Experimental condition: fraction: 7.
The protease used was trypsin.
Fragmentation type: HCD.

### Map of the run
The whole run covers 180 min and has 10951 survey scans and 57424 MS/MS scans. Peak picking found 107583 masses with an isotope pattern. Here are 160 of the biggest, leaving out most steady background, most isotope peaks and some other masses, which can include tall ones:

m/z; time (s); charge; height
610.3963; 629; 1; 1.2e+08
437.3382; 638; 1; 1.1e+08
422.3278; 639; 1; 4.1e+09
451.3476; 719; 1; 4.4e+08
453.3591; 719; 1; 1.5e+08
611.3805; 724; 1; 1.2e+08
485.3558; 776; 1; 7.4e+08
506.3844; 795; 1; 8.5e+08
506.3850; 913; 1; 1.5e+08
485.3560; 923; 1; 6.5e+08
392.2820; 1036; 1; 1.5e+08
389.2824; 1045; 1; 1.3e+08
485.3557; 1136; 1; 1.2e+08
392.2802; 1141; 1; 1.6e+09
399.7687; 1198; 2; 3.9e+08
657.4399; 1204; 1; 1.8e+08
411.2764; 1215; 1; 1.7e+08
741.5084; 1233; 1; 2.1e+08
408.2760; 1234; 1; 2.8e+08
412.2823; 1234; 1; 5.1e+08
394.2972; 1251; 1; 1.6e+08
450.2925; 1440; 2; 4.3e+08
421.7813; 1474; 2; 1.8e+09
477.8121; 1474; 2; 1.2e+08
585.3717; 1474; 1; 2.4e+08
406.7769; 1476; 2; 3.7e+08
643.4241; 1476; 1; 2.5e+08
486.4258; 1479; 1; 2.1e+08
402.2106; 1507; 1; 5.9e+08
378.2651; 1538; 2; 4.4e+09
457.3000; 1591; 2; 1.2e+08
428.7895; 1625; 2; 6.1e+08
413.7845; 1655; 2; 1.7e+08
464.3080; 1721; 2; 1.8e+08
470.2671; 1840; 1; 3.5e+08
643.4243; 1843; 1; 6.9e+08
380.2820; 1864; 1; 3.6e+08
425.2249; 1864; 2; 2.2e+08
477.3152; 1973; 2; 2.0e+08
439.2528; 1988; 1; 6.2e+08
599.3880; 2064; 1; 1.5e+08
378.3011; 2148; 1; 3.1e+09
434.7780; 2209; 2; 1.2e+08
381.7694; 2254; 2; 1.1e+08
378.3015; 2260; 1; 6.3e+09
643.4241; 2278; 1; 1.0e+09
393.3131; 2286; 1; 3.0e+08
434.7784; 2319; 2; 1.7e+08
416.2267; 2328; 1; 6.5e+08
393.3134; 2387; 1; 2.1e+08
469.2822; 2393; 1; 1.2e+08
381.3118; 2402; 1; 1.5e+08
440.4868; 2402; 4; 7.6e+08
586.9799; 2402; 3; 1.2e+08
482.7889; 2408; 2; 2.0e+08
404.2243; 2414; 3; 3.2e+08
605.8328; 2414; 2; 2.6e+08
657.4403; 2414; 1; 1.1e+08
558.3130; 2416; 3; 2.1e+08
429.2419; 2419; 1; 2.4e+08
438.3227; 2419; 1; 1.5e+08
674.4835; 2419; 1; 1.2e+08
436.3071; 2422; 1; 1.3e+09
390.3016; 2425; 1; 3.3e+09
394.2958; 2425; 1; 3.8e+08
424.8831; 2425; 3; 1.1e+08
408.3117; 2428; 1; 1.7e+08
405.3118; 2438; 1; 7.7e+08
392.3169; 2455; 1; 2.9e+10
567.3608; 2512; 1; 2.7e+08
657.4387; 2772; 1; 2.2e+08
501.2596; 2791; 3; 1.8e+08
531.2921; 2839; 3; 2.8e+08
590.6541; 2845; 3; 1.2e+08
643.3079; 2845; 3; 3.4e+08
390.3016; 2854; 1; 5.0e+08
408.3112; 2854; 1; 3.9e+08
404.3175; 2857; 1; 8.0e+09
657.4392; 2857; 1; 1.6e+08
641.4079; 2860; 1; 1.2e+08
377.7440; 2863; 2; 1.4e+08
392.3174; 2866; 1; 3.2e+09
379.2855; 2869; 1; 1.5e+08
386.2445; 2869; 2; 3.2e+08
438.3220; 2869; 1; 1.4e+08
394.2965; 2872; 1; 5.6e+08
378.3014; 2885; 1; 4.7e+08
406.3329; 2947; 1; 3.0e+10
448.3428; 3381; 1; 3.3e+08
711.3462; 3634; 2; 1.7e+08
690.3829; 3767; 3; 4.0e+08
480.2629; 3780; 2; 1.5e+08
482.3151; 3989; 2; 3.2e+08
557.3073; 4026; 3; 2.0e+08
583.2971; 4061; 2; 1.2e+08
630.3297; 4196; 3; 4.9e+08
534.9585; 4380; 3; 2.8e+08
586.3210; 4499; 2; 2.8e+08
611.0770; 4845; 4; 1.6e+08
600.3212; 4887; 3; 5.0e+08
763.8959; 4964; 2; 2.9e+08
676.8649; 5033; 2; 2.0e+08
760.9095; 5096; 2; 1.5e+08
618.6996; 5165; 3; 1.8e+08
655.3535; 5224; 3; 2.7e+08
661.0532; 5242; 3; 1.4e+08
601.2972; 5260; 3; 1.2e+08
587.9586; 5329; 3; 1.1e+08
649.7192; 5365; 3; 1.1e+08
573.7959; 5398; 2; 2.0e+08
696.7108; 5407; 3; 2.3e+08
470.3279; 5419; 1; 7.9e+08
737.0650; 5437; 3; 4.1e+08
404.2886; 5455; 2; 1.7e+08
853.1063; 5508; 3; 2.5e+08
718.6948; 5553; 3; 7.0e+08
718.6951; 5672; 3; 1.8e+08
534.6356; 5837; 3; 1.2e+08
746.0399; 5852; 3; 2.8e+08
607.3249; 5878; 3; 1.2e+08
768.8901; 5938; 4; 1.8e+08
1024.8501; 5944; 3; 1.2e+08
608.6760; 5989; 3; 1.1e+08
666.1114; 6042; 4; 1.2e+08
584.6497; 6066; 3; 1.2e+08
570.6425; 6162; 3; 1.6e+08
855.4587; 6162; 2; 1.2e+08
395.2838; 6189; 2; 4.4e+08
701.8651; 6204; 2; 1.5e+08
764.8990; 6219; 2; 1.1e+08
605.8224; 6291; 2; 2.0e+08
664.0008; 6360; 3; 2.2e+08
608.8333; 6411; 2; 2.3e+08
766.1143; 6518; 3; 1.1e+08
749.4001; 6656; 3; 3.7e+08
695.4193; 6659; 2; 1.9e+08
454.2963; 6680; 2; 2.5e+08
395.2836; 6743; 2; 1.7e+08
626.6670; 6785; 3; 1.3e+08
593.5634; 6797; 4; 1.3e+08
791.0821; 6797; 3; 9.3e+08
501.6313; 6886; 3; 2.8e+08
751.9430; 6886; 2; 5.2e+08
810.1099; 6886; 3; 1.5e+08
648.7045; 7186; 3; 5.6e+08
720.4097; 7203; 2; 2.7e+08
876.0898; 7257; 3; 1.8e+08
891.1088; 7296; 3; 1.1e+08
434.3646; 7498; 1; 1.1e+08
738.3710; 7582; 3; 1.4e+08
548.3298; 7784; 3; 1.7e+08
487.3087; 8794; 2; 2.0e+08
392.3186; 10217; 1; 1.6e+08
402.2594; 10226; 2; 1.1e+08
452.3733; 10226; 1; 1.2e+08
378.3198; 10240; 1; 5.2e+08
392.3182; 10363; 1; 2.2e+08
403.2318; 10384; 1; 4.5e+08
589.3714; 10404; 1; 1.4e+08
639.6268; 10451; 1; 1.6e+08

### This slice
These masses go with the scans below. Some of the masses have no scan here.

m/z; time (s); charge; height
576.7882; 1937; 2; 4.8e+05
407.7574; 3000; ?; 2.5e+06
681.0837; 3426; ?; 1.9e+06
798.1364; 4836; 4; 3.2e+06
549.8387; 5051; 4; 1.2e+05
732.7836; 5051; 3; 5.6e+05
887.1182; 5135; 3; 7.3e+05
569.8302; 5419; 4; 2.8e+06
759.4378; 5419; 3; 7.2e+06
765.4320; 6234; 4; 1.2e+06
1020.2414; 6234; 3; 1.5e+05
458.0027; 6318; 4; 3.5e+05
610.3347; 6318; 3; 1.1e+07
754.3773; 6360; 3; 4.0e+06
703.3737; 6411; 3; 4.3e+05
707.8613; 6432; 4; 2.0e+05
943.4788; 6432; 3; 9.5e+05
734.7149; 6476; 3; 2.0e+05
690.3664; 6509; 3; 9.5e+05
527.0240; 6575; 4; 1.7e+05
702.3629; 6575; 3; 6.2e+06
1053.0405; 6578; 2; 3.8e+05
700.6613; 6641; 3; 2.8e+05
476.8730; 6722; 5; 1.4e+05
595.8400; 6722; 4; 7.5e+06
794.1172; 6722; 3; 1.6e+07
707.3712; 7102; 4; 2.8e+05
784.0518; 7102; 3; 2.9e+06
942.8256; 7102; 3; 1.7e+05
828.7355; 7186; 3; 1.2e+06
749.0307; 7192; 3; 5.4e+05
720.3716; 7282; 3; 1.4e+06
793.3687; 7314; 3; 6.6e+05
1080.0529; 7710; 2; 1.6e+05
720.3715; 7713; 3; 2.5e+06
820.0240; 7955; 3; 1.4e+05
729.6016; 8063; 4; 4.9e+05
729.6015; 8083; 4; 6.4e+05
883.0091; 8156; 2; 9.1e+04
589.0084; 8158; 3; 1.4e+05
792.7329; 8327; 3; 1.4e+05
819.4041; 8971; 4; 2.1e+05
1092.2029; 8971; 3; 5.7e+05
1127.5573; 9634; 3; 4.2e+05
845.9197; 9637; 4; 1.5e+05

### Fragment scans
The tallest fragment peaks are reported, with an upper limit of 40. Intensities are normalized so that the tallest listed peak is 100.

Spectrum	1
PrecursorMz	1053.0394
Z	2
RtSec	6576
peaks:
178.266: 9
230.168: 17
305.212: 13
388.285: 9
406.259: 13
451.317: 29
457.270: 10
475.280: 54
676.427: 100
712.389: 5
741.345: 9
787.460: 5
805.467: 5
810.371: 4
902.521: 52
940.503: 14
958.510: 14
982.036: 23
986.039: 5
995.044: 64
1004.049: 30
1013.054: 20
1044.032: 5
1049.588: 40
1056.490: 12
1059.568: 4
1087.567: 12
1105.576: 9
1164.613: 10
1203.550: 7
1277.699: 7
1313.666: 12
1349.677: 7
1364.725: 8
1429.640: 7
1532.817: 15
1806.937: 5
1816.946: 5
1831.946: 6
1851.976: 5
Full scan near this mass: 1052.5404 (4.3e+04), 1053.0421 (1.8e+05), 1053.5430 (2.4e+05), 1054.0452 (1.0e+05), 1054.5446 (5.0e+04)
ID: [+304.2071]-TS[+79.9663]PASLDFPEPQK[+304.2071] 0.99
Fragment matches: tag ion 305.212; b1 406.259; y1 451.317; b2-H3PO4 475.280; y3 676.427; b4 741.345; y4-H2O 787.460; y4 805.467; b5-H2O 810.371; y5 902.521; b7-H3PO4 958.510; precursor-H3PO4++ 1004.049; precursor-H2O++ 1044.032; y6 1049.588; b7 1056.490; b8-H3PO4 1105.576; y7 1164.613; b8 1203.550; y8 1277.699; y9 1364.725; b10 1429.640; y11 1532.817

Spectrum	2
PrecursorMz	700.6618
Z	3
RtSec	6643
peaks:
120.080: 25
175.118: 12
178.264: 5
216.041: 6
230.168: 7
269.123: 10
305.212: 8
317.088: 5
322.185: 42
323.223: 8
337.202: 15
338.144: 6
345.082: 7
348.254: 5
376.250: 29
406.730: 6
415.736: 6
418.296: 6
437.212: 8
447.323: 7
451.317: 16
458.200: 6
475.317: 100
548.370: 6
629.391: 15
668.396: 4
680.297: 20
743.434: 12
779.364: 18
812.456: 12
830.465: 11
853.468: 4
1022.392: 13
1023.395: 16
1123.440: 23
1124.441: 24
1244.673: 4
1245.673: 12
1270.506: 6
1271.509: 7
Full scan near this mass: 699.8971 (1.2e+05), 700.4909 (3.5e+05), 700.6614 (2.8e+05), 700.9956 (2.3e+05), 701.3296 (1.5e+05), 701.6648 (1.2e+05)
ID: [+304.2071]-AVPGNSFTY[+79.9663]VNEDFR 0.98
Fragment matches: immonium F 120.080; y1 175.118; immonium Y(ph) 216.041; int(PGN) 269.123; tag ion 305.212; int(TY[+79.9663]-CO) 317.088; y2 322.185; int(TY[+79.9663]) 345.082; a1 348.254; b1 376.250; y3 437.212; a2 447.323; b2 475.317; b4 629.391; y5 680.297; b5 743.434; y6 779.364; b6-H2O 812.456; b6 830.465; y7 1022.392; y7 M+1 1023.395; y8 1123.440; y8 M+1 1124.441; y9 1270.506; y9 M+1 1271.509

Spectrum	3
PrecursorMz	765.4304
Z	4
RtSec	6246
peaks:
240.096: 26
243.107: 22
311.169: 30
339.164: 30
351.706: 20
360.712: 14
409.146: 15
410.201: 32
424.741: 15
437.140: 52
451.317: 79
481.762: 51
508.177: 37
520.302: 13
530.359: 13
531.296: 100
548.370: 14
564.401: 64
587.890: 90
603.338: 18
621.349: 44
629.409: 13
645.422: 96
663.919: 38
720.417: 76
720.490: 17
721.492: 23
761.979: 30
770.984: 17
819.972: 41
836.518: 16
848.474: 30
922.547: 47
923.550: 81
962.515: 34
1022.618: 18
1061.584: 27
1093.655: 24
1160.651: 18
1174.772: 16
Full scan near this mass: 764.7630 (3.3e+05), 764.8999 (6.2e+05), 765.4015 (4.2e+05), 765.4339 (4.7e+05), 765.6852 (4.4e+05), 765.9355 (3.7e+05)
ID: [+304.2071]-SQTVQNVVLM[+15.9949]PVST[+79.9663]PK[+304.2071]PPK[+304.2071] 0.90 / [+304.2071]-SQTVQNVVLM[+15.9949]PVS[+79.9663]TPK[+304.2071]PPK[+304.2071] 0.05
Same sequence; the site is what is uncertain.
Fragment matches, assuming the first: int(QN) 243.107; y1 451.317; b2 520.302; y2-H2O 530.359; y2 548.370; y5++ 587.890; b3-H2O 603.338; b3 621.349; y6-H3PO4++ 629.409; y3 645.422; b4 720.417; y9-H3PO4++ 770.984; y9++ 819.972; b5 848.474; b6 962.515; b7 1061.584; b8 1160.651; y5 1174.772

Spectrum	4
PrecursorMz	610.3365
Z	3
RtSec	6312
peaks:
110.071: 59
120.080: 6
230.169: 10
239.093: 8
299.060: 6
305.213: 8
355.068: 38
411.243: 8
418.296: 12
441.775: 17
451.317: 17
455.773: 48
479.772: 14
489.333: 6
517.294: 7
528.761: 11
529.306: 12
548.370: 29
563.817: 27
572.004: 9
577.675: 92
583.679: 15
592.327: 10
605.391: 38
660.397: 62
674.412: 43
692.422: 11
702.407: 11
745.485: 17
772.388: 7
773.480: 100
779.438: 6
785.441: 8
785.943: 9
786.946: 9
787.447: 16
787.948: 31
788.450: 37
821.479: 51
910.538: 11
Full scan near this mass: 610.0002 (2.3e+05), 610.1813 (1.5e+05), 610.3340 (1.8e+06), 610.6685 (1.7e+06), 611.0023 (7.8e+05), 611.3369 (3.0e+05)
ID: [+304.2071]-LAGNLHFS[+79.9663]GPK[+304.2071] 0.99
Fragment matches: immonium H 110.071; immonium F 120.080; tag ion 305.213; y5-H3PO4++ 411.243; b1 418.296; y1 451.317; b6++ 455.773; y6-H3PO4++ 479.772; b2 489.333; y6++ 528.761; b7++ 529.306; y2 548.370; b8-H3PO4++ 563.817; precursor-H3PO4+++ 577.675; b9-H3PO4++ 592.327; y3 605.391; b4 660.397; y4-H3PO4 674.412; a5 745.485; y4 772.388; b5 773.480; y5-H3PO4 821.479; b6 910.538

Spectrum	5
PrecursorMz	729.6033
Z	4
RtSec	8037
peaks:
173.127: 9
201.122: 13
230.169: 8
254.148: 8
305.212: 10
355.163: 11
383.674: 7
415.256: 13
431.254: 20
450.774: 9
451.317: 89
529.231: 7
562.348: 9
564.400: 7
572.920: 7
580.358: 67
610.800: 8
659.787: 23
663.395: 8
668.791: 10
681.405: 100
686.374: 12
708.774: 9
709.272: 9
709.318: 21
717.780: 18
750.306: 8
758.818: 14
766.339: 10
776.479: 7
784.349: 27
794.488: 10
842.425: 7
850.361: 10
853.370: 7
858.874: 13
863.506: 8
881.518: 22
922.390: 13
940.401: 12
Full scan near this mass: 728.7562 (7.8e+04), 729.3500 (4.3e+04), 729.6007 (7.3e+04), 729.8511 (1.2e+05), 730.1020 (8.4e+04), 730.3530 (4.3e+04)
ID: [+304.2071]-GS[+79.9663]PTGSS[+79.9663]PNNASELSLASLTEK[+304.2071] 0.55 / [+304.2071]-GS[+79.9663]PTGS[+79.9663]SPNNASELSLASLTEK[+304.2071] 0.25 / [+304.2071]-GS[+79.9663]PT[+79.9663]GSSPNNASELSLASLTEK[+304.2071] 0.10
Same sequence; the site is what is uncertain.
Fragment matches, assuming the first: int(LS-CO) 173.127; int(LS) 201.122; tag ion 305.212; b2-H3PO4 431.254; y1 451.317; b2 529.231; y2-H2O 562.348; y2 580.358; y3-H2O 663.395; y3 681.405; b5-H3PO4 686.374; b4-H2O 709.318; b5-H2O 766.339; y4-H2O 776.479; b5 784.349; y4 794.488; b6-H2O 853.370; y5-H2O 863.506; y5 881.518; b7-H3PO4 940.401

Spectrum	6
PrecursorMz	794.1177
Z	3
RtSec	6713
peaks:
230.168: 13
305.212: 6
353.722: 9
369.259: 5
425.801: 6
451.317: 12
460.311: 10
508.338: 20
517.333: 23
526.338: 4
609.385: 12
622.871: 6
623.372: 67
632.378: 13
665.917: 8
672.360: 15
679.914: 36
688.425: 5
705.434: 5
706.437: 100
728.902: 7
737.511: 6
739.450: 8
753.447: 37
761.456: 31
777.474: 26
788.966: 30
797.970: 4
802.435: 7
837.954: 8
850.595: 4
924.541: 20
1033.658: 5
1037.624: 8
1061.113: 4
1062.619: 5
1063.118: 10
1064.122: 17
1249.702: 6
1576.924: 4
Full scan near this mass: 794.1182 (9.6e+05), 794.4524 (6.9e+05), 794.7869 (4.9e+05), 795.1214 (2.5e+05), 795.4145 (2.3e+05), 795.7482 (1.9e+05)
ID: [+304.2071]-K[+304.2071]LS[+79.9663]NPDIFAPTGK[+304.2071] 0.99
Fragment matches: tag ion 305.212; y4++ 353.722; b1++ 369.259; b2++ 425.801; y1 451.317; b3-H3PO4++ 460.311; y2 508.338; b4-H3PO4++ 517.333; y3 609.385; b6-H3PO4++ 623.372; b6++ 672.360; b7-H3PO4++ 679.914; y4-H2O 688.425; y4 706.437; b7++ 728.902; b1 737.511; b8-H3PO4++ 753.447; precursor-H3PO4+++ 761.456; y5 777.474; b9-H3PO4++ 788.966; b8++ 802.435; b9++ 837.954; b2 850.595; y6 924.541; b4-H3PO4 1033.658; y7 1037.624; y9 1249.702; b9-H3PO4 1576.924

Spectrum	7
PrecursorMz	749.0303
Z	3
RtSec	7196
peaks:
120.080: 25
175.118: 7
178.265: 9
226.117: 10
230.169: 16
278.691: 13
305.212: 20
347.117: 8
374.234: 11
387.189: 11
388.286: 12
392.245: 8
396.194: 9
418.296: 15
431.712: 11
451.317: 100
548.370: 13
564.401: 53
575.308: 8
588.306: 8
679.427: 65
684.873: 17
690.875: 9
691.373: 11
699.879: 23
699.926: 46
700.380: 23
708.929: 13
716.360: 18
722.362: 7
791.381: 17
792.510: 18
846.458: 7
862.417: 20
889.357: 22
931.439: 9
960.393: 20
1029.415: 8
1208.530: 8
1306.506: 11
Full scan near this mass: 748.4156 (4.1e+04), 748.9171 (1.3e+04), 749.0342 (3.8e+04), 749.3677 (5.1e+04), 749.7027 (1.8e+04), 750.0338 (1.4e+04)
ID: [+304.2071]-SNS[+79.9663]SEASSGDFLDLK[+304.2071] 0.80 / [+304.2071]-SNSS[+79.9663]EASSGDFLDLK[+304.2071] 0.15
Same sequence; the site is what is uncertain.
Fragment matches, assuming the first: immonium F 120.080; tag ion 305.212; int(SSGD) 347.117; b1 392.245; y1 451.317; y2 564.401; b3-H3PO4 575.308; y3 679.427; b5-H3PO4 791.381; y4 792.510; b6-H3PO4 862.417; b5 889.357; b6 960.393; b7-H2O 1029.415; b10-H3PO4 1208.530; b10 1306.506

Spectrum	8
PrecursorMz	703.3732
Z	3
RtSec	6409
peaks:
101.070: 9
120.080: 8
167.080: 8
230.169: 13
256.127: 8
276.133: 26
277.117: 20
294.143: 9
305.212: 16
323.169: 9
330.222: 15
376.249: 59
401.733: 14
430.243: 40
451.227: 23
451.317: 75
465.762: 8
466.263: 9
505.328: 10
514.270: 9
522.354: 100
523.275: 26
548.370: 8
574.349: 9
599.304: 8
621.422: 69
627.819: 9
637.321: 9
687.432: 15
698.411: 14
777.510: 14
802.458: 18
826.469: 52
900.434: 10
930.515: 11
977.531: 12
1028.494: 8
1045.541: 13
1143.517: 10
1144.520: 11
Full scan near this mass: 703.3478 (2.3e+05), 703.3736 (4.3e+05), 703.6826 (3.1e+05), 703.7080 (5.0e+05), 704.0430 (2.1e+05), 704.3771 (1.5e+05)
ID: [+304.2071]-SLS[+79.9663]LDGADSTGVVAK[+304.2071] 0.85 / [+304.2071]-S[+79.9663]LSLDGADSTGVVAK[+304.2071] 0.15
Same sequence; the site is what is uncertain.
Fragment matches, assuming the first: tag ion 305.212; y1 451.317; b2 505.328; y2 522.354; b3-H3PO4 574.349; y3 621.422; b4-H3PO4 687.432; y5 777.510; b5-H3PO4 802.458; b5 900.434; b7-H3PO4 930.515; b7 1028.494; b8-H3PO4 1045.541; b8 1143.517; b8 M+1 1144.520

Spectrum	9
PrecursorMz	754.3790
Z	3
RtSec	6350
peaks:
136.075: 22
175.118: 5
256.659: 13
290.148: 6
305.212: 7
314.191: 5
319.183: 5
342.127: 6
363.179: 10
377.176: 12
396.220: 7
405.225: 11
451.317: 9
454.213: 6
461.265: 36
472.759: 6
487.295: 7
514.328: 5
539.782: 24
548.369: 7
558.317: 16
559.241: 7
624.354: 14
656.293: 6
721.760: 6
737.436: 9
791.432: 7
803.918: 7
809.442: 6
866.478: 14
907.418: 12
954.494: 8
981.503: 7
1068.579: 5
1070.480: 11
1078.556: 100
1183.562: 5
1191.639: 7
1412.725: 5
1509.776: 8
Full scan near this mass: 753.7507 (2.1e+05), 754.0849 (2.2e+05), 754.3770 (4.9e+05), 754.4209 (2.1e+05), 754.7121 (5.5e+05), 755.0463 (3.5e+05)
ID: [+304.2071]-SS[+79.9663]PPPGYIPDELHQIAR 0.75 / [+304.2071]-S[+79.9663]SPPPGYIPDELHQIAR 0.20
Same sequence; the site is what is uncertain.
Fragment matches, assuming the first: immonium Y 136.075; y1 175.118; tag ion 305.212; int(PDE) 342.127; b2-H3PO4 461.265; y4 487.295; y9++ 539.782; b3-H3PO4 558.317; b2 559.241; y5 624.354; b3 656.293; y6 737.436; b6-H3PO4 809.442; y7 866.478; b6 907.418; y8 981.503; b7 1070.480; y9 1078.556; b8 1183.562; y10 1191.639

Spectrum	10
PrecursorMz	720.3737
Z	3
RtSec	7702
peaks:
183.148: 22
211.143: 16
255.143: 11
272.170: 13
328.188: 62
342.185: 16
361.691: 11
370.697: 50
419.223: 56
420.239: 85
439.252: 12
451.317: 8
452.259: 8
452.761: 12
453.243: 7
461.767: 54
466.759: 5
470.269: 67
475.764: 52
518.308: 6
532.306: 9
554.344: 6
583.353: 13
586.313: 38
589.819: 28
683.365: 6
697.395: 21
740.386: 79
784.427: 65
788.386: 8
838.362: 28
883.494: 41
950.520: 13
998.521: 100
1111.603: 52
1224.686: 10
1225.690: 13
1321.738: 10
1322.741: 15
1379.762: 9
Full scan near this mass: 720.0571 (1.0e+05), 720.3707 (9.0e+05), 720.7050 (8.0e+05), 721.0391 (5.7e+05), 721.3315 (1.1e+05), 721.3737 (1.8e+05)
ID: [+304.2071]-DPS[+79.9663]PGPLIDVSNIPTPR 0.98
Fragment matches: int(PL-CO) 183.148; int(PL) 211.143; y2-NH3 255.143; y2 272.170; b1 420.239; int(PLID) 439.252; y4-H2O 452.259; y4-NH3 453.243; y4 470.269; y5 583.353; b3-H3PO4 586.313; b4-H3PO4 683.365; y6 697.395; b5-H3PO4 740.386; y7 784.427; b5 838.362; y8 883.494; b7-H3PO4 950.520; y9 998.521; y10 1111.603; y11 1224.686; y11 M+1 1225.690; y12 1321.738; y12 M+1 1322.741

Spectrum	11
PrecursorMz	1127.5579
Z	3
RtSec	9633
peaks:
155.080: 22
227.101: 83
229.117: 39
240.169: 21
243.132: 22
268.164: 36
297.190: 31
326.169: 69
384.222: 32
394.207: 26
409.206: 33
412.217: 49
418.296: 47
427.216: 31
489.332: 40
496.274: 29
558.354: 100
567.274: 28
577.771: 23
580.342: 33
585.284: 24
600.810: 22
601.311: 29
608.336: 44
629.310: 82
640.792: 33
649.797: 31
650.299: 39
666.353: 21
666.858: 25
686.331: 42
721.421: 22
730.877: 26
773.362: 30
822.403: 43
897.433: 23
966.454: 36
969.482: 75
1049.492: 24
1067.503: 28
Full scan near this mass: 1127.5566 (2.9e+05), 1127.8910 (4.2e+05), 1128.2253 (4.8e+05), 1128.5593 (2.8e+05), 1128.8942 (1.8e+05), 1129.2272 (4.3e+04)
ID: [+304.2071]-LAS[+79.9663]PSGSTSSGLEVVAPEVTSAPVSGPGILDD 0.90
Fragment matches: int(VAP) 268.164; int(PEV) 326.169; b1 418.296; int(PEVT) 427.216; b2 489.332; int(PGILD) 496.274; b3-H3PO4 558.354; int(PEVTSA) 585.284; y6 629.310; y7 686.331; y8 773.362; b5-H2O 822.403; b6 897.433; b7-H2O 966.454; y10 969.482; b8-H2O 1067.503

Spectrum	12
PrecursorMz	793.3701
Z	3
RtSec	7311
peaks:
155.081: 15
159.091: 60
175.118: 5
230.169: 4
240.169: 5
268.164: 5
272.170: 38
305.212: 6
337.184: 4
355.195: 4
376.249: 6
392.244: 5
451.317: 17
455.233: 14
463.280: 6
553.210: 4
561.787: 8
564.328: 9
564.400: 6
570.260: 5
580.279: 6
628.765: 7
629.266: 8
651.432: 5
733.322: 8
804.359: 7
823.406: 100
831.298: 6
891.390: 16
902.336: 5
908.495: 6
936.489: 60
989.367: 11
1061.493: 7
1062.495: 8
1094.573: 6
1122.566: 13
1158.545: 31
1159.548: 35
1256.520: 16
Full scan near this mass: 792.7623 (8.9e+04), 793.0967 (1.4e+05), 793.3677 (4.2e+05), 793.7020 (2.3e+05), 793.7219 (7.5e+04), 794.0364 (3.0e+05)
ID: [+304.2071]-SATSGDIWPGLSAYDNS[+79.9663]PR 0.98
Fragment matches: int(PG) 155.081; immonium W 159.091; y1 175.118; int(PGL) 268.164; y2 272.170; tag ion 305.212; int(PGLS) 355.195; b1 392.244; y4-H3PO4 455.233; b2 463.280; y4 553.210; b3 564.328; y5-H3PO4 570.260; y11++ 628.765; y11++ M+1 629.266; y6-H3PO4 733.322; y7-H3PO4 804.359; b6 823.406; y6 831.298; y8-H3PO4 891.390; y7 902.336; a7 908.495; b7 936.489; y8 989.367; y10-H3PO4 1061.493; y10-H3PO4 M+1 1062.495; a8 1094.573; b8 1122.566; y11-H3PO4 1158.545; y11-H3PO4 M+1 1159.548; y11 1256.520

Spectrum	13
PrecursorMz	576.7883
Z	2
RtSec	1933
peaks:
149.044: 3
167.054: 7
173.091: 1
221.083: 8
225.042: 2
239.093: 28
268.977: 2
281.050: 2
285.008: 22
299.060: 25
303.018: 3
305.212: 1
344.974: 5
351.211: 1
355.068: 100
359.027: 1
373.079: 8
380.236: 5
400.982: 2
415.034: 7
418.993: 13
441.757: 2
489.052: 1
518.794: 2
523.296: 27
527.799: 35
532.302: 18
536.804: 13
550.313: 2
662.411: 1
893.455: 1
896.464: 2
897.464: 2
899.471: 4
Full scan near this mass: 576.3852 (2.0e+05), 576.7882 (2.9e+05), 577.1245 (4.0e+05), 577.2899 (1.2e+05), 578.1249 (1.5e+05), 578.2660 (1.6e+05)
ID: [+304.2071]-SGT[+79.9663]PPRPG 0.30 / [+304.2071]-S[+79.9663]GTPPRPG 0.15 / another sequence or form 0.55
Same sequence; the site is what is uncertain.
Fragment matches, assuming the first: y2 173.091; tag ion 305.212; int(PPR) 351.211; b6-H3PO4++ 441.757; y5 523.296; precursor-H3PO4++ 527.799; b3-H3PO4 532.302

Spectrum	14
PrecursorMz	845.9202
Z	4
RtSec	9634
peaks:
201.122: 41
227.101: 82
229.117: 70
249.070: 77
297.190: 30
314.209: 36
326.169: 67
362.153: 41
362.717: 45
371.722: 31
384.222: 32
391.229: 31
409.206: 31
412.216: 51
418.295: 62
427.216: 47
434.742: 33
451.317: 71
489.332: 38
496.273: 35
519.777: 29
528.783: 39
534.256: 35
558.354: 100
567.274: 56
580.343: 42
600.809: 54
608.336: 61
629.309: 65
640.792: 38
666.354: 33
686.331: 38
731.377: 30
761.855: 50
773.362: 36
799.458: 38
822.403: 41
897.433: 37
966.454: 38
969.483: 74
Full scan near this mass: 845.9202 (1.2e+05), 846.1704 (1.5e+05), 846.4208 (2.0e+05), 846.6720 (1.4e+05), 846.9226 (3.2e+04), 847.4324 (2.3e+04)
Same neutral mass as scan 11, in a different charge state and at about the same time. The peaks in common include that scan's b1, b2, b6, y6, y7, y8 and y10.
ID: [+304.2071]-LAS[+79.9663]PSGSTSSGLEVVAPEVTSAPVSGPGILDD 0.90
Fragment matches: y2 249.070; int(PEV) 326.169; y3 362.153; b1 418.295; int(PEVT) 427.216; b2 489.332; int(PGILD) 496.273; b3-H3PO4 558.354; y6 629.309; y7 686.331; y8 773.362; b6-H3PO4 799.458; b5-H2O 822.403; b6 897.433; b7-H2O 966.454; y10 969.483

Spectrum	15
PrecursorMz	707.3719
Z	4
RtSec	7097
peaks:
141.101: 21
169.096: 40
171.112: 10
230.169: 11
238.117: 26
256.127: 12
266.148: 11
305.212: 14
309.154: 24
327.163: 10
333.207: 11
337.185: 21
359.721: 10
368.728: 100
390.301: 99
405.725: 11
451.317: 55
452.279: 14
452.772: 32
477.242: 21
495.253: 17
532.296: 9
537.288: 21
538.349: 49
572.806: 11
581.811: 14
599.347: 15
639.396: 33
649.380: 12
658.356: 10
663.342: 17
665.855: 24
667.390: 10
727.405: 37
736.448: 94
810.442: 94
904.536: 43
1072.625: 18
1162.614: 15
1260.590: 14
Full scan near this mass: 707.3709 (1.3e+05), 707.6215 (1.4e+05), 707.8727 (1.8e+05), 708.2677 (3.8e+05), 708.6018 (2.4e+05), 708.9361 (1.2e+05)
ID: [+304.2071]-FFQT[+79.9663]PPSAPAPASAPAPAPTSK[+304.2071] 0.98
Fragment matches: int(AP-CO) 141.101; int(AP) 169.096; int(PSA-H2O) 238.117; int(PSA) 256.127; int(PAP) 266.148; tag ion 305.212; int(SAPA) 327.163; int(APAP) 337.185; y4-H2O++ 359.721; y4++ 368.728; y1 451.317; b1 452.279; y6++ 452.772; int(PAPASA) 495.253; y2 538.349; b2 599.347; y3 639.396; b3 727.405; y4 736.448; b4-H3PO4 810.442; y6 904.536; y8 1072.625; b8-H3PO4 1162.614; b8 1260.590

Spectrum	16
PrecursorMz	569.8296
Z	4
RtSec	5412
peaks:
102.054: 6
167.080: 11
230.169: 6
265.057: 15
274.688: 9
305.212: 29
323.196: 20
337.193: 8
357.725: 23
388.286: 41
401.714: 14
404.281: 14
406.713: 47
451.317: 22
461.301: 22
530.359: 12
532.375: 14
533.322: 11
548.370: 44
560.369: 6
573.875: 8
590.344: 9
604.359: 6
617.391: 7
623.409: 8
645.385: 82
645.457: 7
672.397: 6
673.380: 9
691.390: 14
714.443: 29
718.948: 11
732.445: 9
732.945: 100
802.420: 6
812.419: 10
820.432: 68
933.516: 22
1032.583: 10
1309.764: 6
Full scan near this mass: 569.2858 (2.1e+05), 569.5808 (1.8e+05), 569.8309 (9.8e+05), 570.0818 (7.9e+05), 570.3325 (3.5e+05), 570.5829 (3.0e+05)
ID: [+304.2071]-VEGTEIVK[+304.2071]PS[+79.9663]PK[+304.2071] 0.99
Fragment matches: immonium E 102.054; int(PS[+79.9663]) 265.057; y2++ 274.688; tag ion 305.212; y4-H3PO4++ 357.725; b1 404.281; y4++ 406.713; y1 451.317; y2-H2O 530.359; int(VK[+304.2071]) 532.375; b2 533.322; y2 548.370; y5-H3PO4++ 573.875; b3 590.344; y3-H3PO4 617.391; y6-H3PO4++ 623.409; int(IVK[+304.2071]) 645.457; y6++ 672.397; b4-H2O 673.380; b4 691.390; y4-H3PO4 714.443; b8++ 732.945; b5-H2O 802.420; y4 812.419; b5 820.432; b6 933.516; b7 1032.583

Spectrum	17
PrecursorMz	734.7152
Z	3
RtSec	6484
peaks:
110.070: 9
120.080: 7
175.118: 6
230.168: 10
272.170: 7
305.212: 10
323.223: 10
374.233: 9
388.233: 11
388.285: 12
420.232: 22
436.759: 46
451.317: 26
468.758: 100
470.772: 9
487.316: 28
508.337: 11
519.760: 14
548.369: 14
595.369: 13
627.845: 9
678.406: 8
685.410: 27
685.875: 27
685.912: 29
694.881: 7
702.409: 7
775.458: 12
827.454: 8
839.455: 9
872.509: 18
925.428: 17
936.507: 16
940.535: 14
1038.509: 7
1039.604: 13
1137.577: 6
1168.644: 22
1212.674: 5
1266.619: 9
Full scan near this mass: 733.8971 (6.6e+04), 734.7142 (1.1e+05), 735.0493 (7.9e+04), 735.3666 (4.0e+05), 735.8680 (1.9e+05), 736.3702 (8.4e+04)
ID: [+304.2071]-S[+79.9663]LPENIVEPPM[+15.9949]SGK[+304.2071] 0.98
Fragment matches: tag ion 305.212; y5-CH4SO++ 388.233; y5++ 420.232; y6-CH4SO++ 436.759; y1 451.317; y6++ 468.758; b2-H3PO4 487.316; y2 508.337; y3 595.369; y4-CH4SO 678.406; y5-CH4SO 775.458; b5-H3PO4 827.454; y5 839.455; y6-CH4SO 872.509; b5 925.428; y6 936.507; b6-H3PO4 940.535; b6 1038.509; b7-H3PO4 1039.604; b7 1137.577; b8-H3PO4 1168.644; b8 1266.619

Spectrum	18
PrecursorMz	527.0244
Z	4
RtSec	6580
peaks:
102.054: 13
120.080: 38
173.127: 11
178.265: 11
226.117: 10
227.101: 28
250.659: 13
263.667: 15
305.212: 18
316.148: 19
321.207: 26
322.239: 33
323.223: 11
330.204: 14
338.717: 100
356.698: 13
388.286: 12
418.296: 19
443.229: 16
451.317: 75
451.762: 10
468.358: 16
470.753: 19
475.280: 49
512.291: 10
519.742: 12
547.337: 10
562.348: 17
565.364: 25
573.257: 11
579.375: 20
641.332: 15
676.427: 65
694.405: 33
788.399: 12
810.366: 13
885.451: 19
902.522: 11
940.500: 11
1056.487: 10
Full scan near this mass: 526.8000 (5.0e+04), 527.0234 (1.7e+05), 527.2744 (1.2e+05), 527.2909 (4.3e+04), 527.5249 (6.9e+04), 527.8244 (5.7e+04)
The same neutral mass as scan 1, at another charge and at about the same time. The peaks in common include that scan's b7, y1, y3 and y5.
ID: [+304.2071]-TS[+79.9663]PASLDFPEPQK[+304.2071] 0.85 / [+304.2071]-T[+79.9663]SPASLDFPEPQK[+304.2071] 0.15
Same sequence; the site is what is uncertain.
Fragment matches, assuming the first: immonium E 102.054; immonium F 120.080; int(PQ) 226.117; int(PE) 227.101; tag ion 305.212; int(SLD) 316.148; y3-NH3++ 330.204; y3++ 338.717; y1 451.317; y5++ 451.762; b2-H3PO4 475.280; y2-NH3 562.348; b2 573.257; y2 579.375; y3 676.427; b5-H2O 810.366; y5 902.522; b7 1056.487

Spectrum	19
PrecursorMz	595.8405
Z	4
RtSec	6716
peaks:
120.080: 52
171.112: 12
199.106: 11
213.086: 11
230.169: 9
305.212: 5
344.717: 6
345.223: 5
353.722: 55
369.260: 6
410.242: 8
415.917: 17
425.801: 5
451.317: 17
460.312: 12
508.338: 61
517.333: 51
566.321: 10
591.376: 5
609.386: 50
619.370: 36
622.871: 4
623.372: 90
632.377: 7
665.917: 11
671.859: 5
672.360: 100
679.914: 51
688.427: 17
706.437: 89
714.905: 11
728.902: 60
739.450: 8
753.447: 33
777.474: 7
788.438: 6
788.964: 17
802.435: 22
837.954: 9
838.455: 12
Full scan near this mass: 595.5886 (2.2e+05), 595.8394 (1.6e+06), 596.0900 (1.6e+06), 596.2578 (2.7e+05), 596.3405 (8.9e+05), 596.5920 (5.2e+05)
Same neutral mass as scan 6, in a different charge state and at about the same time. Shared peaks include scan 6's b8++, b9++, y1, y2, y3, y4, y4++ and y5.
ID: [+304.2071]-K[+304.2071]LS[+79.9663]NPDIFAPTGK[+304.2071] 0.98
Fragment matches: immonium F 120.080; int(PT-CO) 171.112; int(PT) 199.106; int(PD) 213.086; tag ion 305.212; y4-H2O++ 344.717; y4++ 353.722; b1++ 369.260; b2++ 425.801; y1 451.317; b3-H3PO4++ 460.312; y2 508.338; b4-H3PO4++ 517.333; b4++ 566.321; y3-H2O 591.376; y3 609.386; b6-H3PO4++ 623.372; b6++ 672.360; b7-H3PO4++ 679.914; y4-H2O 688.427; y4 706.437; b7++ 728.902; b8-H3PO4++ 753.447; y5 777.474; b9-H3PO4++ 788.964; b8++ 802.435; b9++ 837.954; b9++ M+1 838.455

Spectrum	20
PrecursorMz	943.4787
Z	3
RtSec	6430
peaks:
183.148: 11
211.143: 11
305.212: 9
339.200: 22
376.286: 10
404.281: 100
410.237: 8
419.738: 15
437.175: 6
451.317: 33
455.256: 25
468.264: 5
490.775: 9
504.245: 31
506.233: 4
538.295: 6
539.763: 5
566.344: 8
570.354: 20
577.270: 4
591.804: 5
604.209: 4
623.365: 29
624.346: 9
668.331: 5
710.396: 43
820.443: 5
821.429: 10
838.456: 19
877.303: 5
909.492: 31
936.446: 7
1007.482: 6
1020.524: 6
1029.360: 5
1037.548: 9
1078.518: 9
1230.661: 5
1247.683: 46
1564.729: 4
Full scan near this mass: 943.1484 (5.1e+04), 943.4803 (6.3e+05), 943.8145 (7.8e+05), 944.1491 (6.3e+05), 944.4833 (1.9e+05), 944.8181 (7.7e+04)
ID: [+304.2071]-VPS[+79.9663]PGNAASDSTLPLQAQSGDK[+304.2071] 0.99
Fragment matches: int(LP-CO) 183.148; int(LP) 211.143; tag ion 305.212; int(PLQ) 339.200; a1 376.286; b1 404.281; int(PLQA) 410.237; y1 451.317; int(PLQAQ) 538.295; y2 566.344; b3-H3PO4 570.354; int(PS[+79.9663]PGNA) 604.209; y3 623.365; y9++ 624.346; b3 668.331; y4 710.396; y5-H2O 820.443; y5-NH3 821.429; y5 838.456; y6 909.492; b6 936.446; b7 1007.482; y7-NH3 1020.524; y7 1037.548; b8 1078.518; y9-NH3 1230.661; y9 1247.683

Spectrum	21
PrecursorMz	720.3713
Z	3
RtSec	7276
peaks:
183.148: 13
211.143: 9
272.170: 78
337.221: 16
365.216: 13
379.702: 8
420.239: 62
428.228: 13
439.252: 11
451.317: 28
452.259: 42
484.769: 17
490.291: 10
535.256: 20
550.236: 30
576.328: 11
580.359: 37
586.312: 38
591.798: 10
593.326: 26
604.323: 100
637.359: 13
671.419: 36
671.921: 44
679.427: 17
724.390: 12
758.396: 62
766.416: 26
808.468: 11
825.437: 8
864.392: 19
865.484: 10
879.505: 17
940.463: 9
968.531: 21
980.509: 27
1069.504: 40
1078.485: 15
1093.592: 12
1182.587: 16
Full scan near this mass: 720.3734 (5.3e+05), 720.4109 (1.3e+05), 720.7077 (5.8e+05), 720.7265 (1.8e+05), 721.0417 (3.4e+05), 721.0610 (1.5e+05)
ID: [+304.2071]-DPSPGPLIDVSNIPT[+79.9663]PR 0.99
Fragment matches: int(PL-CO) 183.148; int(PL) 211.143; y2 272.170; int(PGPL) 365.216; b1 420.239; int(PLID) 439.252; y4-H3PO4 452.259; y4 550.236; a3 576.328; b3-H2O 586.312; int(PGPLID) 593.326; b3 604.323; b5 758.396; y7-H3PO4 766.416; y7 864.392; y8-H3PO4 865.484; b7 968.531; y9-H3PO4 980.509; y9 1078.485; y10-H3PO4 1093.592

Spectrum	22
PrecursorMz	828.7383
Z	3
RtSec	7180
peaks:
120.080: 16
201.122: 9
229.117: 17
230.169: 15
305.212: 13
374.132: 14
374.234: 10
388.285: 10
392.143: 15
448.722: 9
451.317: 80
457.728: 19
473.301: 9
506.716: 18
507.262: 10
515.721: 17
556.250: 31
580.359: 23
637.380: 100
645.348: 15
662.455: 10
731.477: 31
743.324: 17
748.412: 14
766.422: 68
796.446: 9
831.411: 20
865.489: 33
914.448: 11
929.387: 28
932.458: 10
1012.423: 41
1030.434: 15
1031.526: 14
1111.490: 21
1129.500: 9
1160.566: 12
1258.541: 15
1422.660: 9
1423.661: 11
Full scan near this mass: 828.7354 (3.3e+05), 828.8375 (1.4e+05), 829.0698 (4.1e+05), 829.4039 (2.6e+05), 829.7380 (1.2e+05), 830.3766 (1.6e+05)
ID: [+304.2071]-S[+79.9663]VGDGETVEFDVVEGEK[+304.2071] 0.98
Fragment matches: immonium F 120.080; int(TV) 201.122; int(VE) 229.117; tag ion 305.212; int(EFD-H2O) 374.132; int(EFD) 392.143; y1 451.317; b2-H3PO4 473.301; y2 580.359; y3 637.380; b4-H3PO4 645.348; b4 743.324; y4-H2O 748.412; y4 766.422; b6-H3PO4 831.411; y5 865.489; b6 929.387; b7-H3PO4 932.458; b7-H2O 1012.423; b7 1030.434; b8-H3PO4 1031.526; b8-H2O 1111.490; b8 1129.500; b9-H3PO4 1160.566; b9 1258.541; b11-H3PO4 1422.660; b11-H3PO4 M+1 1423.661

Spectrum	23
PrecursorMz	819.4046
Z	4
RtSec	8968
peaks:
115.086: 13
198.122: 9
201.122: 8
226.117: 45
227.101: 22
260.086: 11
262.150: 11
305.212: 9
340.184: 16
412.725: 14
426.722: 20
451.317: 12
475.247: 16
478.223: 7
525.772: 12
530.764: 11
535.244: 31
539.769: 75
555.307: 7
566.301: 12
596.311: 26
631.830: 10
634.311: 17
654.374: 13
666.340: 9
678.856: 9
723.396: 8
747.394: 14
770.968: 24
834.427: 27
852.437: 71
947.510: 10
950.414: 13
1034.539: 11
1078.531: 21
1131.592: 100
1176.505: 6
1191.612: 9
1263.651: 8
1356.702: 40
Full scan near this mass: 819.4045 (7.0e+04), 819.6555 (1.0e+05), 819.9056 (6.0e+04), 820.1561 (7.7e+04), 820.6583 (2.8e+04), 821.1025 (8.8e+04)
ID: [+304.2071]-SYVS[+79.9663]EPELASLSGDVPQPSLSLVGSESR 0.98
Fragment matches: int(PQ-CO) 198.122; int(SL) 201.122; int(PQ) 226.117; int(EP) 227.101; int(SGD) 260.086; y2 262.150; tag ion 305.212; int(PEL) 340.184; y4 478.223; y5 535.244; b2 555.307; y11++ 566.301; y6 634.311; b3 654.374; y13++ 678.856; b4-H3PO4 723.396; y7 747.394; y8 834.427; b5-H3PO4 852.437; y9 947.510; b5 950.414; y10 1034.539; b7-H3PO4 1078.531; y11 1131.592; b7 1176.505; b8-H3PO4 1191.612; y13 1356.702

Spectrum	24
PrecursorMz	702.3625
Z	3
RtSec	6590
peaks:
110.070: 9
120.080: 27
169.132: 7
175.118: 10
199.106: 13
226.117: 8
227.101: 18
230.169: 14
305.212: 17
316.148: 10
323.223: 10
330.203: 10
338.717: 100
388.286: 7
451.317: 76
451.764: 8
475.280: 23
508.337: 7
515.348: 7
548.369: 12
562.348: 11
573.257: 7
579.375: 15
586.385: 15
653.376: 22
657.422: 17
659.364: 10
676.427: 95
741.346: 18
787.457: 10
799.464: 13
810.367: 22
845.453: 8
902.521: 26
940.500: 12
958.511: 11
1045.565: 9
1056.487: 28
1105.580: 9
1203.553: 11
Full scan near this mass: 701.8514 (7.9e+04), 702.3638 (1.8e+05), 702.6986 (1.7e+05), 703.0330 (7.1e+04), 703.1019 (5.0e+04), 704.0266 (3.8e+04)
The same neutral mass as scan 1, at another charge and at about the same time. Shared peaks include scan 1's b4, b7, b8, y1, y3 and y5.
ID: [+304.2071]-TS[+79.9663]PASLDFPEPQK[+304.2071] 0.90 / [+304.2071]-T[+79.9663]SPASLDFPEPQK[+304.2071] 0.10
Same sequence; the site is what is uncertain.
Fragment matches, assuming the first: immonium F 120.080; int(PE-CO) 199.106; int(PQ) 226.117; int(PE) 227.101; tag ion 305.212; int(SLD) 316.148; y3-NH3++ 330.203; y3++ 338.717; y1 451.317; y5++ 451.764; b2-H3PO4 475.280; y2-NH3 562.348; b2 573.257; y2 579.375; y3 676.427; b4 741.346; y4-H2O 787.457; b5-H2O 810.367; y5 902.521; b7-H3PO4 958.511; b7 1056.487; b8-H3PO4 1105.580; b8 1203.553

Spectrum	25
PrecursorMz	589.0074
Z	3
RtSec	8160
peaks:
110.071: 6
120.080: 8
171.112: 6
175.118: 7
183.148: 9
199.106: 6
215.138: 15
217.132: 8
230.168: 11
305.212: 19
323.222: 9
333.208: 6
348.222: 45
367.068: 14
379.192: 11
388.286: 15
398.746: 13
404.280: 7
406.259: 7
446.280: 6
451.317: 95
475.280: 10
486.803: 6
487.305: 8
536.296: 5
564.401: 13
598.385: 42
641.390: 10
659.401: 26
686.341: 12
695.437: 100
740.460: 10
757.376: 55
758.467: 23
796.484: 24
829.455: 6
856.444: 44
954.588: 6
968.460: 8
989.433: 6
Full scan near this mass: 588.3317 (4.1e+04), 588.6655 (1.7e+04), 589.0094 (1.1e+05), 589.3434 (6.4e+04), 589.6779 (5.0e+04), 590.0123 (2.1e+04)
ID: [+304.2071]-TS[+79.9663]IAVITPFK[+304.2071] 0.98
Fragment matches: immonium F 120.080; int(AV) 171.112; int(TP) 199.106; int(IT) 215.138; tag ion 305.212; y3++ 348.222; y4++ 398.746; b1 406.259; y5-H2O++ 446.280; y1 451.317; b2-H3PO4 475.280; y2 598.385; b4-H3PO4 659.401; b3 686.341; y3 695.437; b4 757.376; b5-H3PO4 758.467; y4 796.484; b5 856.444

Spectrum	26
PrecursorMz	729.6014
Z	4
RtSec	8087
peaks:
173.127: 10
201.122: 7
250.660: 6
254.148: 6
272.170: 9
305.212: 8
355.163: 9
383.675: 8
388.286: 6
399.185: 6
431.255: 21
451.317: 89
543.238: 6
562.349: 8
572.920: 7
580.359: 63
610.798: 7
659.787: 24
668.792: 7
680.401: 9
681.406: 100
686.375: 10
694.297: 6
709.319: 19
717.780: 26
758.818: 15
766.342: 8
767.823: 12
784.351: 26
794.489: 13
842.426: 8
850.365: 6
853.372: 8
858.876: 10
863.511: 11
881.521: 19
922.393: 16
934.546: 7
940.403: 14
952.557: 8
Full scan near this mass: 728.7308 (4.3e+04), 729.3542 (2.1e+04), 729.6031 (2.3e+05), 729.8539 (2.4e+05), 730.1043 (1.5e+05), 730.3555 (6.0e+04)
ID: [+304.2071]-GS[+79.9663]PTGSS[+79.9663]PNNASELSLASLTEK[+304.2071] 0.55 / [+304.2071]-GS[+79.9663]PTGS[+79.9663]SPNNASELSLASLTEK[+304.2071] 0.30 / [+304.2071]-GS[+79.9663]PT[+79.9663]GSSPNNASELSLASLTEK[+304.2071] 0.05
Same sequence; the site is what is uncertain.
Fragment matches, assuming the first: int(LS-CO) 173.127; int(LS) 201.122; tag ion 305.212; b2-H3PO4 431.255; y1 451.317; y2-H2O 562.349; y2 580.359; y3 681.406; b5-H3PO4 686.375; b4-H2O 709.319; b5-H2O 766.342; b5 784.351; y4 794.489; b6-H2O 853.372; y5-H2O 863.511; y5 881.521; y6-H2O 934.546; b7-H3PO4 940.403; y6 952.557

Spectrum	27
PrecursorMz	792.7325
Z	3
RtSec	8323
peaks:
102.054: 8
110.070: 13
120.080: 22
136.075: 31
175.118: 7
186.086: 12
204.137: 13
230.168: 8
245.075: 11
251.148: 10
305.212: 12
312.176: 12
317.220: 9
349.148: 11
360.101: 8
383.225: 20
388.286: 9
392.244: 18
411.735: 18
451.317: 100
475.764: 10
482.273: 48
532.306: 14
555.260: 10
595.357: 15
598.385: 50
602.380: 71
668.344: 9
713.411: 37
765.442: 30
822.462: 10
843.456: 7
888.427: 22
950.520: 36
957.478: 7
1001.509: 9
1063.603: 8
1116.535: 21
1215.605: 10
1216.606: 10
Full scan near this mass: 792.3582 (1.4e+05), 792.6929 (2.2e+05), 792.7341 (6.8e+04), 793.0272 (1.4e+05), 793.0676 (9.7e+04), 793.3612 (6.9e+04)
ID: [+304.2071]-SPLYGQLVDLGYLSSS[+79.9663]HR 0.45 / [+304.2071]-SPLYGQLVDLGYLSS[+79.9663]SHR 0.30 / [+304.2071]-SPLYGQLVDLGYLS[+79.9663]SSHR 0.25
Same sequence; the site is what is uncertain.
Fragment matches, assuming the first: immonium H 110.070; immonium Y 136.075; y1 175.118; int(GQ) 186.086; tag ion 305.212; y2 312.176; int(YGQ) 349.148; b1 392.244; y5-H3PO4 555.260; b3 602.380; y6-H3PO4 668.344; b4 765.442; b5 822.462; y8-H3PO4 888.427; b6 950.520; y9-H3PO4 1001.509; b7 1063.603; y10-H3PO4 1116.535; y11-H3PO4 1215.605; y11-H3PO4 M+1 1216.606

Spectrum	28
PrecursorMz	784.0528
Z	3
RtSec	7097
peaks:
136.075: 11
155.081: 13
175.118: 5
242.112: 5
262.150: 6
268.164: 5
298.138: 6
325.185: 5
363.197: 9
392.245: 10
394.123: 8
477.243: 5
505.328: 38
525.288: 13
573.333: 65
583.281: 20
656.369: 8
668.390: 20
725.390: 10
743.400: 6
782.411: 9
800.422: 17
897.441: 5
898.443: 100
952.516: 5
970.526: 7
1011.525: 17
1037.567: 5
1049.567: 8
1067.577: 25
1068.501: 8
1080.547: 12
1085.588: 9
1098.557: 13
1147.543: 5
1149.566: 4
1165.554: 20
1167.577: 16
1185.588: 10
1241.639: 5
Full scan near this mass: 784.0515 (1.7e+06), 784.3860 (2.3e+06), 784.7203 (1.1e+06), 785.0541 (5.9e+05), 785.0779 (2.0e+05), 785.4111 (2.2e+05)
ID: [+304.2071]-SIYDDISSPGLGST[+79.9663]PLTSR 0.90 / [+304.2071]-SIYDDISSPGLGS[+79.9663]TPLTSR 0.05
Same sequence; the site is what is uncertain.
Fragment matches, assuming the first: immonium Y 136.075; int(PG) 155.081; y1 175.118; int(SPG) 242.112; y2 262.150; int(PGL) 268.164; int(PGLG) 325.185; y3 363.197; b1 392.245; int(YDD) 394.123; b2 505.328; y5 573.333; y11++ 583.281; y6-H3PO4 656.369; b3 668.390; y7-H3PO4 743.400; y8-H3PO4 800.422; b5 898.443; y10-H3PO4 970.526; b6 1011.525; y11-H3PO4 1067.577; y10 1068.501; b7-H2O 1080.547; b7 1098.557; y11-H2O 1147.543; y11 1165.554; b8-H2O 1167.577; b8 1185.588; y13-H3PO4 1241.639

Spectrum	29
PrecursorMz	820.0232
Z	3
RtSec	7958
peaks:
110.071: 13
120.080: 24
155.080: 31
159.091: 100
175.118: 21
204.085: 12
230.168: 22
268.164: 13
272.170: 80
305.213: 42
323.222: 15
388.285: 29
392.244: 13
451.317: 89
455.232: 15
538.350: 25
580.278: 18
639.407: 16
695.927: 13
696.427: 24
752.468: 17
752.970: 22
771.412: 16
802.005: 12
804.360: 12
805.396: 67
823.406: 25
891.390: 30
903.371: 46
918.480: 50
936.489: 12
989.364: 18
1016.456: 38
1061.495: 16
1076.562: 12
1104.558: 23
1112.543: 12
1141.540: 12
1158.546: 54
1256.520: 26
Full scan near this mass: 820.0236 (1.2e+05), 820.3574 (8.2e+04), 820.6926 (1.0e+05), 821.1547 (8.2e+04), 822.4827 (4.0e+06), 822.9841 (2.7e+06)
Relative to scan 12, this peptide measures about 79.96 Da heavier. Recurring here: scan 12's b1, y1, y2, y8 and y11. Shifted by that mass: that scan's b6 to 903.371, b7 to 1016.456.
ID: [+304.2071]-SATS[+79.9663]GDIWPGLSAYDNS[+79.9663]PR 0.50 / [+304.2071]-SAT[+79.9663]SGDIWPGLSAYDNS[+79.9663]PR 0.45
Same sequence; the site is what is uncertain.
Fragment matches, assuming the first: int(PG) 155.080; immonium W 159.091; y1 175.118; int(PGL) 268.164; y2 272.170; tag ion 305.213; b1 392.244; y4-H3PO4 455.232; y7-H3PO4 804.360; b6-H3PO4 805.396; y8-H3PO4 891.390; b6 903.371; b7-H3PO4 918.480; y8 989.364; b7 1016.456; y10-H3PO4 1061.495; b8-H3PO4 1104.558; y11-H3PO4 1158.546; y11 1256.520

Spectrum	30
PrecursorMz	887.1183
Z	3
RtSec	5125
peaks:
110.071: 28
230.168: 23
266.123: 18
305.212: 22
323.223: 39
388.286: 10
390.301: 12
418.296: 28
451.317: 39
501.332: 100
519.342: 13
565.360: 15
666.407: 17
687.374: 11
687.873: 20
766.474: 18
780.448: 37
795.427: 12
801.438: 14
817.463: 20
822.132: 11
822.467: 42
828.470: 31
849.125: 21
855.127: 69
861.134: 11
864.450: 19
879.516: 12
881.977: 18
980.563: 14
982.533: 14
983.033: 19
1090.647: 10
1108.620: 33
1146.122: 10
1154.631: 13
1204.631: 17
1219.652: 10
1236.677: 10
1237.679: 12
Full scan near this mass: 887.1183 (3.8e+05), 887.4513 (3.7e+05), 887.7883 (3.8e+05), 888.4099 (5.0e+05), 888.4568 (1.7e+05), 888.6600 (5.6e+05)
ID: [+304.2071]-LT[+79.9663]PVS[+79.9663]PVQHQGATVNTNK[+304.2071] 0.90
Fragment matches: immonium H 110.071; int(QH) 266.123; tag ion 305.212; a1 390.301; b1 418.296; y1 451.317; b2-H3PO4 501.332; y2 565.360; y3 666.407; y10++ 687.374; y4 780.448; b4 795.427; b5-H3PO4 864.450; y5 879.516; y6 980.563; y8 1108.620; y9-NH3 1219.652; y9 1236.677; y9 M+1 1237.679

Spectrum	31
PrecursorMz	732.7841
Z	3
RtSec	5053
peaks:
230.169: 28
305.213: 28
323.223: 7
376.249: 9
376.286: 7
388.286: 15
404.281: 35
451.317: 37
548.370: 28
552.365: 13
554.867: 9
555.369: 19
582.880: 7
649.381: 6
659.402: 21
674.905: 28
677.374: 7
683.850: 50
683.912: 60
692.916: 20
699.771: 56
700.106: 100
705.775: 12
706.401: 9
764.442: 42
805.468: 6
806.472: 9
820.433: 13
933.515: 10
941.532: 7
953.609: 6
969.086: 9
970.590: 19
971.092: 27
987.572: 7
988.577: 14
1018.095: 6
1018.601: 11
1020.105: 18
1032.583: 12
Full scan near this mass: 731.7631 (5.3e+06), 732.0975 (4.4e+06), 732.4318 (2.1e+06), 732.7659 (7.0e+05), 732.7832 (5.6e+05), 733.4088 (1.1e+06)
Relative to scan 16, the neutral mass is about 79.96 Da lighter. The peaks in common include scan 16's b1, b5, b6, b7, y1 and y2.
ID: [+304.2071]-VEGTEIVK[+304.2071]PSPK[+304.2071] 0.99
Fragment matches: tag ion 305.213; a1 376.286; b1 404.281; y1 451.317; y2 548.370; y5++ 582.880; b5 820.433; b6 933.515; b7 1032.583

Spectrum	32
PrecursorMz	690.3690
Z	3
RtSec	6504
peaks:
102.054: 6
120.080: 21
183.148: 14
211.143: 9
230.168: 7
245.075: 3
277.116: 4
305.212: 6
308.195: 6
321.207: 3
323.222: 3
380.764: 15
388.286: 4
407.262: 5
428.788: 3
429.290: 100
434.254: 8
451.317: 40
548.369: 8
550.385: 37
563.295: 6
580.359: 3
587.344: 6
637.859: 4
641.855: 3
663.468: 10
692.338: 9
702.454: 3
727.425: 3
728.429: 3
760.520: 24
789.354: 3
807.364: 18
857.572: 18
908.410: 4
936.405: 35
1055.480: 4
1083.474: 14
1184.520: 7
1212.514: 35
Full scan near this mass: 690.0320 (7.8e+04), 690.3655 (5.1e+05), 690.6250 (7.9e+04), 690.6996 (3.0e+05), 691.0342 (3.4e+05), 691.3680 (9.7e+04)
ID: [+304.2071]-EEEDEFEPPIVK[+304.2071] 0.99
Fragment matches: immonium E 102.054; immonium F 120.080; int(PI-CO) 183.148; int(PI) 211.143; int(ED) 245.075; int(EF) 277.116; tag ion 305.212; int(PPI) 308.195; y4++ 380.764; int(PPIV) 407.262; y5++ 429.290; b1 434.254; y1 451.317; y2 550.385; b2 563.295; y3 663.468; b3 692.338; y4 760.520; b4-H2O 789.354; b4 807.364; y5 857.572; a5 908.410; b5 936.405; a6 1055.480; b6 1083.474; a7 1184.520; b7 1212.514

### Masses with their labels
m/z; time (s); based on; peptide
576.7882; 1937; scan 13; [+304.2071]-SGT[+79.9663]PPRPG (only a guess)
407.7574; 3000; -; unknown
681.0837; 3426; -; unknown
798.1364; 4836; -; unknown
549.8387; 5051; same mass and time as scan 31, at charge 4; [+304.2071]-VEGTEIVK[+304.2071]PSPK[+304.2071]
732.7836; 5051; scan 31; [+304.2071]-VEGTEIVK[+304.2071]PSPK[+304.2071]
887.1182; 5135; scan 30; [+304.2071]-LT[+79.9663]PVS[+79.9663]PVQHQGATVNTNK[+304.2071]
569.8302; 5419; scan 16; [+304.2071]-VEGTEIVK[+304.2071]PS[+79.9663]PK[+304.2071]
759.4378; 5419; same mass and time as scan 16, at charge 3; [+304.2071]-VEGTEIVK[+304.2071]PS[+79.9663]PK[+304.2071]
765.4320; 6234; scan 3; [+304.2071]-SQTVQNVVLM[+15.9949]PVST[+79.9663]PK[+304.2071]PPK[+304.2071] (site uncertain)
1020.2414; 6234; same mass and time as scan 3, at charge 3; [+304.2071]-SQTVQNVVLM[+15.9949]PVST[+79.9663]PK[+304.2071]PPK[+304.2071] (site uncertain)
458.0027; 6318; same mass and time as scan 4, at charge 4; [+304.2071]-LAGNLHFS[+79.9663]GPK[+304.2071]
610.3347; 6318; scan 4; [+304.2071]-LAGNLHFS[+79.9663]GPK[+304.2071]
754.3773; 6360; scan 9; [+304.2071]-SS[+79.9663]PPPGYIPDELHQIAR (site uncertain)
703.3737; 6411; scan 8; [+304.2071]-SLS[+79.9663]LDGADSTGVVAK[+304.2071] (site uncertain)
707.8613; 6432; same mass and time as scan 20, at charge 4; [+304.2071]-VPS[+79.9663]PGNAASDSTLPLQAQSGDK[+304.2071]
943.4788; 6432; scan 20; [+304.2071]-VPS[+79.9663]PGNAASDSTLPLQAQSGDK[+304.2071]
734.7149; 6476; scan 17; [+304.2071]-S[+79.9663]LPENIVEPPM[+15.9949]SGK[+304.2071]
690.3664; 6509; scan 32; [+304.2071]-EEEDEFEPPIVK[+304.2071]
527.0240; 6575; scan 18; [+304.2071]-TS[+79.9663]PASLDFPEPQK[+304.2071] (site uncertain)
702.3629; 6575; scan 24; [+304.2071]-TS[+79.9663]PASLDFPEPQK[+304.2071] (site uncertain)
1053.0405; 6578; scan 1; [+304.2071]-TS[+79.9663]PASLDFPEPQK[+304.2071]
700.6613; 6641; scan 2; [+304.2071]-AVPGNSFTY[+79.9663]VNEDFR
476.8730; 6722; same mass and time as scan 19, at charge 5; [+304.2071]-K[+304.2071]LS[+79.9663]NPDIFAPTGK[+304.2071]
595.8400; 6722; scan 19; [+304.2071]-K[+304.2071]LS[+79.9663]NPDIFAPTGK[+304.2071]
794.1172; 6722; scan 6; [+304.2071]-K[+304.2071]LS[+79.9663]NPDIFAPTGK[+304.2071]
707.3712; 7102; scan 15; [+304.2071]-FFQT[+79.9663]PPSAPAPASAPAPAPTSK[+304.2071]
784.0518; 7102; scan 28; [+304.2071]-SIYDDISSPGLGST[+79.9663]PLTSR (site uncertain)
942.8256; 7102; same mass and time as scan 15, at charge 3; [+304.2071]-FFQT[+79.9663]PPSAPAPASAPAPAPTSK[+304.2071]
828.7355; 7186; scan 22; [+304.2071]-S[+79.9663]VGDGETVEFDVVEGEK[+304.2071]
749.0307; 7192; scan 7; [+304.2071]-SNS[+79.9663]SEASSGDFLDLK[+304.2071] (site uncertain)
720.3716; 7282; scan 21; [+304.2071]-DPSPGPLIDVSNIPT[+79.9663]PR
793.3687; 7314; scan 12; [+304.2071]-SATSGDIWPGLSAYDNS[+79.9663]PR
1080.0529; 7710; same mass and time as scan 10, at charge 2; [+304.2071]-DPS[+79.9663]PGPLIDVSNIPTPR
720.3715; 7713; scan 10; [+304.2071]-DPS[+79.9663]PGPLIDVSNIPTPR
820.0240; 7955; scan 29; [+304.2071]-SATS[+79.9663]GDIWPGLSAYDNS[+79.9663]PR (site uncertain)
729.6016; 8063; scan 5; [+304.2071]-GS[+79.9663]PTGSS[+79.9663]PNNASELSLASLTEK[+304.2071] (site uncertain)
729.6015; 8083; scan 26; [+304.2071]-GS[+79.9663]PTGSS[+79.9663]PNNASELSLASLTEK[+304.2071] (site uncertain)
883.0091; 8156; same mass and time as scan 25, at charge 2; [+304.2071]-TS[+79.9663]IAVITPFK[+304.2071]
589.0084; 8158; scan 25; [+304.2071]-TS[+79.9663]IAVITPFK[+304.2071]
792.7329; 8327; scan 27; [+304.2071]-SPLYGQLVDLGYLSSS[+79.9663]HR (site uncertain)
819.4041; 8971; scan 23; [+304.2071]-SYVS[+79.9663]EPELASLSGDVPQPSLSLVGSESR
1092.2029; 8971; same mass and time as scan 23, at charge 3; [+304.2071]-SYVS[+79.9663]EPELASLSGDVPQPSLSLVGSESR
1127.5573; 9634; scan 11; [+304.2071]-LAS[+79.9663]PSGSTSSGLEVVAPEVTSAPVSGPGILDD
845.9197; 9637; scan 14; [+304.2071]-LAS[+79.9663]PSGSTSSGLEVVAPEVTSAPVSGPGILDD